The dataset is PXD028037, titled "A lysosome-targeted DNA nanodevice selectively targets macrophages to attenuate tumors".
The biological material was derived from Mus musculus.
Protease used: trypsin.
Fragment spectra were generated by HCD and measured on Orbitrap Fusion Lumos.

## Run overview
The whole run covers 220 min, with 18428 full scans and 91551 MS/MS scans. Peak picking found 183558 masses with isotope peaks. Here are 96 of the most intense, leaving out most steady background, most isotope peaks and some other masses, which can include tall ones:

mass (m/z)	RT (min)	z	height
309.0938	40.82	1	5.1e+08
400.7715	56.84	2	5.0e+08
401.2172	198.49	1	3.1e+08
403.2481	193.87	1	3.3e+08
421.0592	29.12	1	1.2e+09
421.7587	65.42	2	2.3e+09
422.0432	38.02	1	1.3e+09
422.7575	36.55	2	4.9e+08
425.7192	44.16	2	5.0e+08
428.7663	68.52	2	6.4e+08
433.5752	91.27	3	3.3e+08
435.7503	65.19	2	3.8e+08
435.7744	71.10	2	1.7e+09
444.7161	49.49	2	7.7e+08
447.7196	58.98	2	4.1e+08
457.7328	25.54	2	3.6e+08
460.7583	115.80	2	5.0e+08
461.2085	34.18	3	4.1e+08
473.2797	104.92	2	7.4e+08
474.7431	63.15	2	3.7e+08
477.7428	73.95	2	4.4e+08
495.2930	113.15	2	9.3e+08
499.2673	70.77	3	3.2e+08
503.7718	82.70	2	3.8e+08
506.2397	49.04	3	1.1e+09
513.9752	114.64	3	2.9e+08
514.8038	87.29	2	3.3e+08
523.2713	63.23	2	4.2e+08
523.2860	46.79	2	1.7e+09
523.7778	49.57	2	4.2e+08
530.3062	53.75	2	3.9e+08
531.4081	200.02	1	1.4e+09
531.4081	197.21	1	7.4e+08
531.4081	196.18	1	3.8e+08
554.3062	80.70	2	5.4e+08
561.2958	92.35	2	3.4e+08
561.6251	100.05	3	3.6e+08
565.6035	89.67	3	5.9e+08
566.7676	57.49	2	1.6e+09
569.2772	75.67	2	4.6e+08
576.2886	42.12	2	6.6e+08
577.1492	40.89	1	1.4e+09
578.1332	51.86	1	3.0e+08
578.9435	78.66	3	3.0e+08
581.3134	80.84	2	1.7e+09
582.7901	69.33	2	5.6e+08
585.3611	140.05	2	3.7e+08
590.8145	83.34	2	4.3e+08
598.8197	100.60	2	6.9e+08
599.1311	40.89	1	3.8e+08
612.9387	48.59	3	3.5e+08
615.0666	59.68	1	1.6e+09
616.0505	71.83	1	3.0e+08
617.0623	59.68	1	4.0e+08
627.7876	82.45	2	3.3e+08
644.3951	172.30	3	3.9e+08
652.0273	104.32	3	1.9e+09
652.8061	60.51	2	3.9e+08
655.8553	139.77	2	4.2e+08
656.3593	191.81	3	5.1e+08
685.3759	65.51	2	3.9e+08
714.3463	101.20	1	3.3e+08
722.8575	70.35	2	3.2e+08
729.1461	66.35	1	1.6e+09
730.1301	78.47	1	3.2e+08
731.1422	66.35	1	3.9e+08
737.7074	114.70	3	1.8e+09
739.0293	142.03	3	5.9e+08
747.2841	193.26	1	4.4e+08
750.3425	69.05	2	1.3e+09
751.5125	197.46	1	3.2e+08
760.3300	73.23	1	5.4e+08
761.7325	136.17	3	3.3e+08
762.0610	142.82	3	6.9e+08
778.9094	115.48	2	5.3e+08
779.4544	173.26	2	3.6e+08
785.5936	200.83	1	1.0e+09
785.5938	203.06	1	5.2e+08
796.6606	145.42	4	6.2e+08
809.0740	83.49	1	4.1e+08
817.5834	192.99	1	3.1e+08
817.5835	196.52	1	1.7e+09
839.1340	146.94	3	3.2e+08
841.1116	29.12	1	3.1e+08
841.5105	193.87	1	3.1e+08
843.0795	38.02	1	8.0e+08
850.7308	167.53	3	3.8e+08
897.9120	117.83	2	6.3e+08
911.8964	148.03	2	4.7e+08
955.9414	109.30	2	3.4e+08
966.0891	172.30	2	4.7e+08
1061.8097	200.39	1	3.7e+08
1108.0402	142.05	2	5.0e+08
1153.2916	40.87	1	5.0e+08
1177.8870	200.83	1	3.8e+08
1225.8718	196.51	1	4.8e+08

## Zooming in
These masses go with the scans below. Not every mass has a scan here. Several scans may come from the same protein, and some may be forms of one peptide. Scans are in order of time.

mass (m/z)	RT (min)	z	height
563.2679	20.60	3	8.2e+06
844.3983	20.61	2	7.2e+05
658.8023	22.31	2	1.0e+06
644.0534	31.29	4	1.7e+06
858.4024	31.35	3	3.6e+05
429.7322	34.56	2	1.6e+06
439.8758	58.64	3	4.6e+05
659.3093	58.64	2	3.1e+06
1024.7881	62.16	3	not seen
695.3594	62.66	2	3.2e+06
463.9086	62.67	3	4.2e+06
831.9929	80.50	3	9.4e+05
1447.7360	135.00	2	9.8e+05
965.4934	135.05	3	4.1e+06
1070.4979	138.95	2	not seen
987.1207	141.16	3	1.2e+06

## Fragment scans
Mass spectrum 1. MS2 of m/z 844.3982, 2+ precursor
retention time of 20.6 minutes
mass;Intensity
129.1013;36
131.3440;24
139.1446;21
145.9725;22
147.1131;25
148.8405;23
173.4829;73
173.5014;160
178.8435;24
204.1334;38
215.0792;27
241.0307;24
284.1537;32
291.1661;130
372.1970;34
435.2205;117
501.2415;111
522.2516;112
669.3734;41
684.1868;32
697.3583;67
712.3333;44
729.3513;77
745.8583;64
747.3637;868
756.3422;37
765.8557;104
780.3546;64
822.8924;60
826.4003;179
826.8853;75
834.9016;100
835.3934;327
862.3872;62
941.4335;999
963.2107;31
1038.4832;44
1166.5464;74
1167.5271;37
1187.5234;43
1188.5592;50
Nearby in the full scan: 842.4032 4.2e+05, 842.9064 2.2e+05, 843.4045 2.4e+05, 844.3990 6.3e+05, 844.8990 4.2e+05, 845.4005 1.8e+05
Match: AGSREPVEDPQSGSSGK (high)
From: Leucine-rich repeat flightless-interacting protein 1 (Lrrfip1, Q3UZ39)
Explained peaks:
- y_1-H2O, 129.1013
- y_1, 147.1131
- y_2, 204.1334
- y_3, 291.1661
- b_4, 372.1970
- y_5, 435.2205
- b_5, 501.2415
- y_6, 522.2516
- b_7, 697.3583
- y_8-H2O, 729.3513
- y_8, 747.3637
- y_15++, 780.3546
- b_8, 826.4003
- parent-H2O++, 835.3934
- y_9, 862.3872
- b_9, 941.4335
- b_10, 1038.4832
- b_11, 1166.5464

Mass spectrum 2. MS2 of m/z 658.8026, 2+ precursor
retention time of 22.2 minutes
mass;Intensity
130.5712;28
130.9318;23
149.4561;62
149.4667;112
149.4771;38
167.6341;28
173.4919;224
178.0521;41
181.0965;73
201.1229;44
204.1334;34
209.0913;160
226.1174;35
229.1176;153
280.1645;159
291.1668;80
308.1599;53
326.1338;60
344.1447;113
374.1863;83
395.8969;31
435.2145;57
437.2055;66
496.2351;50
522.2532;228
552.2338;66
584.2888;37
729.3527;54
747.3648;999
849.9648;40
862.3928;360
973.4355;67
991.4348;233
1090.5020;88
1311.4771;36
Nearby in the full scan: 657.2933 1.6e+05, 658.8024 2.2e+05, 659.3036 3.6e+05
Relative to scan 1, the neutral mass is about 371.19 Da lighter. Shared peaks include scan 1's y_2, y_3, y_6, y_8 and y_9.
Match: EPVEDPQSGSSGK (high)
From: Leucine-rich repeat flightless-interacting protein 1 (Lrrfip1, Q3UZ39)
Explained peaks:
- int VE-CO, 201.1229
- y_2, 204.1334
- b_2-H2O, 209.0913
- int PQ, 226.1174
- int VE, 229.1176
- y_3, 291.1668
- b_3-H2O, 308.1599
- int VED-H2O, 326.1338
- int VED, 344.1447
- y_8++, 374.1863
- b_4-H2O, 437.2055
- y_6, 522.2532
- b_5-H2O, 552.2338
- y_8-H2O, 729.3527
- y_8, 747.3648
- y_9, 862.3928
- y_10, 991.4348
- y_11, 1090.5020

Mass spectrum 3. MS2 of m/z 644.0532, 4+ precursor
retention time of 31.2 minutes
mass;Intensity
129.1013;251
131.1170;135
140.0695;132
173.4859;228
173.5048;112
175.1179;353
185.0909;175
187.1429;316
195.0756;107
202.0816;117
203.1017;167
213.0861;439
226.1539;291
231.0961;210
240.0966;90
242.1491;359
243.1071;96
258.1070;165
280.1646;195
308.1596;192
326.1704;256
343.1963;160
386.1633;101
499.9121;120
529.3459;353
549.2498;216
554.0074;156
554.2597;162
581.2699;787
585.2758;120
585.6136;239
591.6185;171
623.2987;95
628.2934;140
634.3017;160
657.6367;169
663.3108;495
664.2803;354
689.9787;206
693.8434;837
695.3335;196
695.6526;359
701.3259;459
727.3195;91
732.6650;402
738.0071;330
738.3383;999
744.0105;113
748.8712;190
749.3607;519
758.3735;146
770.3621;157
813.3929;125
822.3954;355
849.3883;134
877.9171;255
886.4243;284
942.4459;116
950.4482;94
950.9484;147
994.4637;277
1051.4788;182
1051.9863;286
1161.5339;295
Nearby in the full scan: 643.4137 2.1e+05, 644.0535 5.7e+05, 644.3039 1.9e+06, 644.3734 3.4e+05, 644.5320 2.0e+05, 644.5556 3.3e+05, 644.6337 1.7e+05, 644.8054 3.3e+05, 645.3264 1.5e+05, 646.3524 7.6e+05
Match: ETLQNSEQEQPKPNTGKDC[Carbamidomethyl]VDR (high)
From: Leucine-rich repeat flightless-interacting protein 1 (Lrrfip1, Q3UZ39)
Explained peaks:
- y_1, 175.1179
- int NS, 202.0816
- a_2, 203.1017
- b_2-H2O, 213.0861
- int PK, 226.1539
- b_2, 231.0961
- int EQ-H2O, 240.0966
- int LQ, 242.1491
- int QN, 243.1071
- int EQ, 258.1070
- b_3-H2O, 326.1704
- int TLQ, 343.1963
- y_4, 549.2498
- y_10++, 581.2699
- y_16+++, 634.3017
- y_17+++, 663.3108
- y_5, 664.2803
- y_12++, 693.8434
- y_18+++, 701.3259
- y_19+++, 744.0105
- y_13-H2O++, 748.8712
- y_13-NH3++, 749.3607
- y_14-H2O++, 813.3929
- y_14++, 822.3954
- y_7, 849.3883
- y_15-NH3++, 877.9171
- y_15++, 886.4243
- y_8, 950.4482
- y_16++, 950.9484
- y_17++, 994.4637
- y_18++, 1051.4788
- y_18++ 13C, 1051.9863
- y_10, 1161.5339

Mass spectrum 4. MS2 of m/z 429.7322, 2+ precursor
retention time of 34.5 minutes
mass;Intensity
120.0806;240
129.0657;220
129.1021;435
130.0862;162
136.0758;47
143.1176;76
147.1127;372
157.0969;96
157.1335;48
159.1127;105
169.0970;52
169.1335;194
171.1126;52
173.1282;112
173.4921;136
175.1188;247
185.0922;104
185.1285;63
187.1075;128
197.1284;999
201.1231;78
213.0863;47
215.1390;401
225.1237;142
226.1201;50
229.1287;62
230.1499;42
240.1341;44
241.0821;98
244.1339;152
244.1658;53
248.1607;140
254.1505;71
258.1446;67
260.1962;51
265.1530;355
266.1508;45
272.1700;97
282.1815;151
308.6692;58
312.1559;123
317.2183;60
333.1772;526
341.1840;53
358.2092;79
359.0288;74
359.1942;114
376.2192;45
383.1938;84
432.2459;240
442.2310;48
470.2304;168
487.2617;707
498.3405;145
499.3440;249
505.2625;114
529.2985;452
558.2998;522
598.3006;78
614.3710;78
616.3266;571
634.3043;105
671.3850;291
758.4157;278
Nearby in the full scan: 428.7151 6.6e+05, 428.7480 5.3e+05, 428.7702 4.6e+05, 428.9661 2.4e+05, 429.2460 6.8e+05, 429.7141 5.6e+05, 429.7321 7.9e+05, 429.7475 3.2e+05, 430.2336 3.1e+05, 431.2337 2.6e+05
Match: EISPVGEK (high)
From: Leucine-rich repeat flightless-interacting protein 1 (Lrrfip1, Q3UZ39)
Explained peaks:
- y_1-H2O, 129.1021
- y_1-NH3, 130.0862
- y_1, 147.1127
- a_2, 215.1390
- b_2-H2O, 225.1237
- int PVG, 254.1505
- y_2-H2O, 258.1446
- y_5++, 265.1530
- y_6++, 308.6692
- b_3-H2O, 312.1559
- y_3, 333.1772
- int SPVG, 341.1840
- int PVGE, 383.1938
- y_4, 432.2459
- y_5, 529.2985
- y_6, 616.3266
Probable co-eluting peptide: VSIAPSQR, charge 2, m/z 429.25; its peaks: y_1 175.1188, b_2 187.1075, y_4 487.2617, y_5 558.2998, y_6 671.3850, y_7 758.4157

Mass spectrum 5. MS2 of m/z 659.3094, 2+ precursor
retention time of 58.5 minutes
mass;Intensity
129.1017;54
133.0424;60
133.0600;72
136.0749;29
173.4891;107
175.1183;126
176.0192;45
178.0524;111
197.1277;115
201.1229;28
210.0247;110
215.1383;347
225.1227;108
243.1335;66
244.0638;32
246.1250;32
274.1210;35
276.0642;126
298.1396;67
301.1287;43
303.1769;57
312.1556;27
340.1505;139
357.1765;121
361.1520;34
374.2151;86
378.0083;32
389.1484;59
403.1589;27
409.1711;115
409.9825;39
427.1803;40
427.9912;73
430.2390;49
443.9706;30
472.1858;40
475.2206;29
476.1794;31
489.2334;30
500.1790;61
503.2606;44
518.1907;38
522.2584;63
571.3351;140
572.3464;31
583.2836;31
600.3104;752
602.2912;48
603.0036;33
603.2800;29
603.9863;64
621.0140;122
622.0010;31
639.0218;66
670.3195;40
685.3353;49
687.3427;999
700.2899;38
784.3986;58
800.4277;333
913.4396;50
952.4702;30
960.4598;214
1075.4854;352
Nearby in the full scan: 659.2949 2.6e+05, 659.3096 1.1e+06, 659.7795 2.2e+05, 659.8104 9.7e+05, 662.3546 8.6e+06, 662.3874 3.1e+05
Match: EIDC[Carbamidomethyl]LSPEAQR (high)
From: Leucine-rich repeat flightless-interacting protein 1 (Lrrfip1, Q3UZ39)
Explained peaks:
- imm. C(cam), 133.0424
- y_1, 175.1183
- int LS, 201.1229
- a_2, 215.1383
- b_2-H2O, 225.1227
- b_2, 243.1335
- int C[Carbamidomethyl]L-CO, 246.1250
- int C[Carbamidomethyl]L, 274.1210
- int DC[Carbamidomethyl], 276.0642
- int PEA, 298.1396
- y_2, 303.1769
- b_3-H2O, 340.1505
- int C[Carbamidomethyl]LS, 361.1520
- y_3, 374.2151
- int IDC[Carbamidomethyl], 389.1484
- int DC[Carbamidomethyl]LS, 476.1794
- b_4-H2O, 500.1790
- y_4, 503.2606
- b_4, 518.1907
- y_5-NH3, 583.2836
- y_5, 600.3104
- y_6-NH3, 670.3195
- y_6, 687.3427
- b_6-H2O, 700.2899
- y_7, 800.4277
- y_8, 960.4598
- y_9, 1075.4854

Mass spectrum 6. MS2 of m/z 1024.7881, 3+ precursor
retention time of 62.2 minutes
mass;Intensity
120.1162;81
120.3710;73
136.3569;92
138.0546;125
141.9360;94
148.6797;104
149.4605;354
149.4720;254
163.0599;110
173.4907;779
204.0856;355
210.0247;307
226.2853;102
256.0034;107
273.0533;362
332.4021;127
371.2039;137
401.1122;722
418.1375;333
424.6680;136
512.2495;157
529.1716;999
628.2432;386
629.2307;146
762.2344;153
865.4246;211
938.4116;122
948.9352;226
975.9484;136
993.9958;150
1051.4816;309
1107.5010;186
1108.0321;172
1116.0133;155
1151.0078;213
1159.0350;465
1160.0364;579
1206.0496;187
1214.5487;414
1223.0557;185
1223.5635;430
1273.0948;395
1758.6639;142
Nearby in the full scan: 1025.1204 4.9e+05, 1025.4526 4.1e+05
Match: C[Pyro-carbamidomethyl]EQQVQSQDQENTSDLKNSEQIESHK (low)
From: Leucine-rich repeat flightless-interacting protein 1 (Lrrfip1, Q3UZ39), if the peptide is right
Explained peaks:
- b_2, 273.0533
- y_3, 371.2039
- b_3, 401.1122
- b_4, 529.1716
- b_5, 628.2432
- y_15++, 865.4246
- y_18++, 1051.4816
- y_20++, 1159.0350
- y_21-NH3++, 1214.5487
- y_21++, 1223.0557
- y_21++ 13C, 1223.5635

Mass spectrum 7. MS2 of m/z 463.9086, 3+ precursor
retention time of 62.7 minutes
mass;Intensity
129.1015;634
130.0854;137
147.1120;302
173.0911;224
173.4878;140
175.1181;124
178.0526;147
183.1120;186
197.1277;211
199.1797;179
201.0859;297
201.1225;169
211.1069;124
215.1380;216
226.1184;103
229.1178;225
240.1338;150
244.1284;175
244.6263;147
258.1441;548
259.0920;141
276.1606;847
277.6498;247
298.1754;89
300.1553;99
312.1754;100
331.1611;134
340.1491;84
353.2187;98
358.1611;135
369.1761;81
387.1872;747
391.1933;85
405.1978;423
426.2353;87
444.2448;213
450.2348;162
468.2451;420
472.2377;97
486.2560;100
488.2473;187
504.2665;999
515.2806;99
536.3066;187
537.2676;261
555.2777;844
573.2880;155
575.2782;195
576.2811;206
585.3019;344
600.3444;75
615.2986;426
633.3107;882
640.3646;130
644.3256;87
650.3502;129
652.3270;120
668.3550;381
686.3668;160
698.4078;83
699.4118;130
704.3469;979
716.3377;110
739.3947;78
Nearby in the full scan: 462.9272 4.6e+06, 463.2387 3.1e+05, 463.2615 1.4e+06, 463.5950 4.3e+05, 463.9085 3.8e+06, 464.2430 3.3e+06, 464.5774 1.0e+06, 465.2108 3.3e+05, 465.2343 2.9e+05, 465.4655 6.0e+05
Match: EIKDSLAEVEEK (high)
From: Leucine-rich repeat flightless-interacting protein 1 (Lrrfip1, Q3UZ39)
Explained peaks:
- y_1-H2O, 129.1015
- y_1-NH3, 130.0854
- y_1, 147.1120
- int AE-CO, 173.0911
- int SL-H2O, 183.1120
- int AE, 201.0859
- int SL, 201.1225
- int EV-H2O, 211.1069
- a_2, 215.1380
- int EV, 229.1178
- int KD, 244.1284
- y_2-H2O, 258.1441
- int EE, 259.0920
- int AEV, 300.1553
- int KDS, 331.1611
- int EVE-H2O, 340.1491
- b_3-H2O, 353.2187
- int EVE, 358.1611
- y_3-H2O, 387.1872
- y_3, 405.1978
- int IKDS, 444.2448
- b_4-H2O, 468.2451
- b_4, 486.2560
- y_4, 504.2665
- b_5-H2O, 555.2777
- b_5, 573.2880
- y_5-H2O, 615.2986
- y_5, 633.3107
- b_6-H2O, 668.3550
- b_6, 686.3668
- y_6, 704.3469
- b_7-H2O, 739.3947
Probable co-eluting peptide: LIDKEVISPDTR, charge 3, m/z 462.59; its peaks: y_1 175.1181, y_3 391.1933, y_4 488.2473, y_5 575.2782, b_6 698.4078

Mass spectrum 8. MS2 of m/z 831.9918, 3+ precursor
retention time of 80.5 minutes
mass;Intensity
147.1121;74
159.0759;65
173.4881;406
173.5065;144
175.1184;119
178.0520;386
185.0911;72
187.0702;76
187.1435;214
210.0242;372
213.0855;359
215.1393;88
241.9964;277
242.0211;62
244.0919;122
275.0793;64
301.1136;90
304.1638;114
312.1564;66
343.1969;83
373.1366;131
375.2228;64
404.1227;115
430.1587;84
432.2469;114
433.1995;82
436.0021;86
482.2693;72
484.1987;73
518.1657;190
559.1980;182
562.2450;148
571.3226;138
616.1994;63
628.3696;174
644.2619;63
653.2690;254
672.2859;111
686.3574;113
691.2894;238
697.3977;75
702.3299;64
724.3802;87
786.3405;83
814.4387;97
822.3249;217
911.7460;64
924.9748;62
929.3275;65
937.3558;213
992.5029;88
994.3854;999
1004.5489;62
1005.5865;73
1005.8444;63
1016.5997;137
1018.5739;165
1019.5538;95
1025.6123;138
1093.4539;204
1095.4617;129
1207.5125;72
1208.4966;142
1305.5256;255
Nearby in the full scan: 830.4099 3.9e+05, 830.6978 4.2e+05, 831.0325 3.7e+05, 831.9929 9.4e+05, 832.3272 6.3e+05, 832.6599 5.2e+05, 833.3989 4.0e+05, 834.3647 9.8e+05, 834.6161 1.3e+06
Match: DANEELNC[Carbamidomethyl]QDPDVGDMEEEER (high)
From: Leucine-rich repeat flightless-interacting protein 1 (Lrrfip1, Q3UZ39)
Explained peaks:
- a_2, 159.0759
- y_1, 175.1184
- int DP-CO, 185.0911
- b_2, 187.0702
- int DP, 213.0855
- int NE, 244.0919
- int NC[Carbamidomethyl], 275.0793
- b_3, 301.1136
- y_2, 304.1638
- int PDV, 312.1564
- int NEE, 373.1366
- int C[Carbamidomethyl]QD, 404.1227
- b_4, 430.1587
- y_3, 433.1995
- int NC[Carbamidomethyl]QD, 518.1657
- b_5, 559.1980
- y_4, 562.2450
- y_11-H2O++, 644.2619
- y_11++, 653.2690
- b_6, 672.2859
- y_5, 691.2894
- b_7, 786.3405
- y_6, 822.3249
- b_8-NH3, 929.3275
- y_7, 937.3558
- y_8, 994.3854
- y_9, 1093.4539
- y_10, 1208.4966
- y_11, 1305.5256

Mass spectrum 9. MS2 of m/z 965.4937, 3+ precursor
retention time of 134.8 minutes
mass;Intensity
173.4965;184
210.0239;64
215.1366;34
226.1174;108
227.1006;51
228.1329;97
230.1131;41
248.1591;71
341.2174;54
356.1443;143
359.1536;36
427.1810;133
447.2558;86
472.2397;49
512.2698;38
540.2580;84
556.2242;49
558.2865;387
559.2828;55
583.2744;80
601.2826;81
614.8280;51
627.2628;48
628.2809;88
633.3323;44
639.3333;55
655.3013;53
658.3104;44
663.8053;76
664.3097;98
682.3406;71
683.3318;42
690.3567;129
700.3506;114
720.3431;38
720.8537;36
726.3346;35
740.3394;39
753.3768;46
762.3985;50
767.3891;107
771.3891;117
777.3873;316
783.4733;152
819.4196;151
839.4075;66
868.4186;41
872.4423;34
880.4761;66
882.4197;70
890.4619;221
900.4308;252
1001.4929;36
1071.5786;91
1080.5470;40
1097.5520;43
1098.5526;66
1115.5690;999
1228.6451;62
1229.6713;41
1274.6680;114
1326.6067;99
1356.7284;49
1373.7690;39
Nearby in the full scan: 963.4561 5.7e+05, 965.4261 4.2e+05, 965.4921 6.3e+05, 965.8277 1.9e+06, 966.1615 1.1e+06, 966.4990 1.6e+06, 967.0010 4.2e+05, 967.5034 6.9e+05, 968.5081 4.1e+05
Match: ELTQEVAEPEEAIVQIPQAGGENTITK (high)
From: Leucine-rich repeat flightless-interacting protein 1 (Lrrfip1, Q3UZ39)
Explained peaks:
- a_2, 215.1366
- int PQ, 226.1174
- int EP, 227.1006
- int VQ, 228.1329
- int TQ, 230.1131
- y_2, 248.1591
- int IVQ, 341.2174
- int EPE, 356.1443
- int TQE, 359.1536
- int AEPE, 427.1810
- b_4, 472.2397
- y_11++, 558.2865
- b_5-H2O, 583.2744
- b_5, 601.2826
- y_12++, 614.8280
- int PEEAIV, 639.3333
- b_6-H2O, 682.3406
- b_6, 700.3506
- b_7-H2O, 753.3768
- y_7, 762.3985
- b_7, 771.3891
- y_8, 819.4196
- y_9-H2O, 872.4423
- b_8-H2O, 882.4197
- y_9, 890.4619
- b_8, 900.4308
- y_10-NH3, 1001.4929
- y_11-H2O, 1097.5520
- y_11, 1115.5690
- y_12, 1228.6451
- b_12, 1326.6067

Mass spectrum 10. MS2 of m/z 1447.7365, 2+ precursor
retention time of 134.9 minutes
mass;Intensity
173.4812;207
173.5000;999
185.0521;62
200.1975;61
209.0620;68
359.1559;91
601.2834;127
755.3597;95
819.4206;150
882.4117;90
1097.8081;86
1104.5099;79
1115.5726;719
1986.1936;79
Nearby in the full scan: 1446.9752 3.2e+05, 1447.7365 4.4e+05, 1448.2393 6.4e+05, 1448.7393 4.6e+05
The same neutral mass as scan 9, in a different charge state and at about the same time. Shared peaks include scan 9's b_5, y_8 and y_11.
Match: ELTQEVAEPEEAIVQIPQAGGENTITK (low)
From: Leucine-rich repeat flightless-interacting protein 1 (Lrrfip1, Q3UZ39), if the peptide is right
Explained peaks:
- int TQE, 359.1559
- b_5, 601.2834
- y_8, 819.4206
- b_8-H2O, 882.4117
- y_11, 1115.5726

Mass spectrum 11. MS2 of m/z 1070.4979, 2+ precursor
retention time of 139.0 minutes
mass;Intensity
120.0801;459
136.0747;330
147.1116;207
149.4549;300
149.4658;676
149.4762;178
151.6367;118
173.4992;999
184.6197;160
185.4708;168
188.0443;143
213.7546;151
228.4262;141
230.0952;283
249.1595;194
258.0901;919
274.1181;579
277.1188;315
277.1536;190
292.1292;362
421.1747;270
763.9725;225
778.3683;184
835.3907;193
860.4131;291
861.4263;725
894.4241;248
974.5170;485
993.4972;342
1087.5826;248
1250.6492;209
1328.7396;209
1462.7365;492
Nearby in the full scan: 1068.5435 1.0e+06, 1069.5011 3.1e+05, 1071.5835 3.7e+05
Match: GSFEPC[Carbamidomethyl]PDYILGQTAEIDK (fairly high)
From: Leucine-rich repeat flightless-interacting protein 1 (Lrrfip1, Q3UZ39)
Explained peaks:
- imm. F, 120.0801
- imm. Y, 136.0747
- y_1, 147.1116
- int PC[Carbamidomethyl]-CO, 230.0952
- int YI-CO, 249.1595
- int PC[Carbamidomethyl], 258.0901
- b_3-H2O, 274.1181
- int FE, 277.1188
- int YI, 277.1536
- b_3, 292.1292
- b_4, 421.1747
- y_15++, 860.4131
- y_8, 861.4263
- y_9, 974.5170
- y_10, 1087.5826
- y_11, 1250.6492
- y_13, 1462.7365

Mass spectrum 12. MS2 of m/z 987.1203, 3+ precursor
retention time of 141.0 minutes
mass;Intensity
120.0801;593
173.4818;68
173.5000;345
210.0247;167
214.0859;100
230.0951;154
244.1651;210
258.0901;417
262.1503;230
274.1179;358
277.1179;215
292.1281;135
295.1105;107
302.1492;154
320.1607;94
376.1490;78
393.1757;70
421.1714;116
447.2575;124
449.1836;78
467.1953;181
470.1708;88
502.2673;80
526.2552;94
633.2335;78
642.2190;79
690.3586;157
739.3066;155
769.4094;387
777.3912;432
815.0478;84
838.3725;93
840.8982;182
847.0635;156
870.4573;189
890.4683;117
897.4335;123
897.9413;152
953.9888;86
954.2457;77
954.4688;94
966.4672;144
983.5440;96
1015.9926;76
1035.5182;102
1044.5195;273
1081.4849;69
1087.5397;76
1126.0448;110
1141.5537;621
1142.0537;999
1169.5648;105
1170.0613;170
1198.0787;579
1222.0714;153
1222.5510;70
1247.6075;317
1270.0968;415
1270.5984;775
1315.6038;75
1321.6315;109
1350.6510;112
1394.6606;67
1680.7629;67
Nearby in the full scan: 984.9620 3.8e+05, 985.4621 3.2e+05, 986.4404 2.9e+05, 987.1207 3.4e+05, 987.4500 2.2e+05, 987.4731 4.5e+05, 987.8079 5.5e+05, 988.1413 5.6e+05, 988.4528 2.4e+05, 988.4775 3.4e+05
Relative to scan 11, this peptide measures about 819.36 Da heavier. The peaks in common include scan 11's b_3 and b_4. Moved by the same mass, divided by the ion's charge: scan 11's y_1 to 966.4672 (y_8 here), y_8 to 1680.7629 (y_15 here), y_15++ to 1270.0968 (y_22++ here).
Match: GSFEPC[Carbamidomethyl]PDYILGQTAEIDKVTC[Carbamidomethyl]TDSR (high)
From: Leucine-rich repeat flightless-interacting protein 1 (Lrrfip1, Q3UZ39)
Explained peaks:
- imm. F, 120.0801
- y_2, 262.1503
- b_3-H2O, 274.1179
- b_3, 292.1281
- int PDY, 376.1490
- a_4, 393.1757
- b_4, 421.1714
- int YILG, 447.2575
- int PC[Carbamidomethyl]PD, 470.1708
- int PC[Carbamidomethyl]PDY, 633.2335
- y_6, 739.3066
- y_7, 838.3725
- y_15++, 840.8982
- y_16++, 897.4335
- y_16++ 13C, 897.9413
- y_17++, 953.9888
- y_8, 966.4672
- y_18++, 1035.5182
- y_9, 1081.4849
- y_20++, 1141.5537
- y_20++ 13C, 1142.0537
- y_22++, 1270.0968
- y_22++ 13C, 1270.5984
- y_12, 1394.6606
- y_15, 1680.7629
Probable co-eluting peptide: ATFM[Oxidation]VGSYGPRPEEYEFLTPVEEAPK, charge 3, m/z 987.47; its peaks: y_2 244.1651, b_3 320.1607, b_4 467.1953, y_7 769.4094, y_8 870.4573, y_9 983.5440

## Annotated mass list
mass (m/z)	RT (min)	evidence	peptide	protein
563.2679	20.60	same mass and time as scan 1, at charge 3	AGSREPVEDPQSGSSGK	Lrrfip1
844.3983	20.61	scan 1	AGSREPVEDPQSGSSGK	Lrrfip1
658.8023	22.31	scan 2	EPVEDPQSGSSGK	Lrrfip1
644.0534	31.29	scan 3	ETLQNSEQEQPKPNTGKDC[Carbamidomethyl]VDR	Lrrfip1
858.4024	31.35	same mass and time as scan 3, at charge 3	ETLQNSEQEQPKPNTGKDC[Carbamidomethyl]VDR	Lrrfip1
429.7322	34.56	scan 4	EISPVGEK	Lrrfip1
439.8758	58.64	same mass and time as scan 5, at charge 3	EIDC[Carbamidomethyl]LSPEAQR	Lrrfip1
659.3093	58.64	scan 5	EIDC[Carbamidomethyl]LSPEAQR	Lrrfip1
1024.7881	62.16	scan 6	C[Pyro-carbamidomethyl]EQQVQSQDQENTSDLKNSEQIESHK (only a guess)	Lrrfip1, if the peptide is right
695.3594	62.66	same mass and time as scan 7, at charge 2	EIKDSLAEVEEK	Lrrfip1
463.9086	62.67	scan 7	EIKDSLAEVEEK	Lrrfip1
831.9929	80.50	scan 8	DANEELNC[Carbamidomethyl]QDPDVGDMEEEER	Lrrfip1
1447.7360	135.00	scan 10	ELTQEVAEPEEAIVQIPQAGGENTITK (uncertain)	Lrrfip1, if the peptide is right
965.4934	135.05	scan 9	ELTQEVAEPEEAIVQIPQAGGENTITK	Lrrfip1
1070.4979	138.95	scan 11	GSFEPC[Carbamidomethyl]PDYILGQTAEIDK	Lrrfip1
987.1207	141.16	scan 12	GSFEPC[Carbamidomethyl]PDYILGQTAEIDKVTC[Carbamidomethyl]TDSR	Lrrfip1

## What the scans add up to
- Scans 1, 2, 3, 4, 5, 7, 8, 9, 11 and 12: 10 peptides of Leucine-rich repeat flightless-interacting protein 1 (Lrrfip1, Q3UZ39). These scans cover residues 11-21, 103-114, 260-281, 376-401, 456-482, 573-593, 612-628 and 656-663 of its 729 residues. Scans 6 and 10 may belong here too.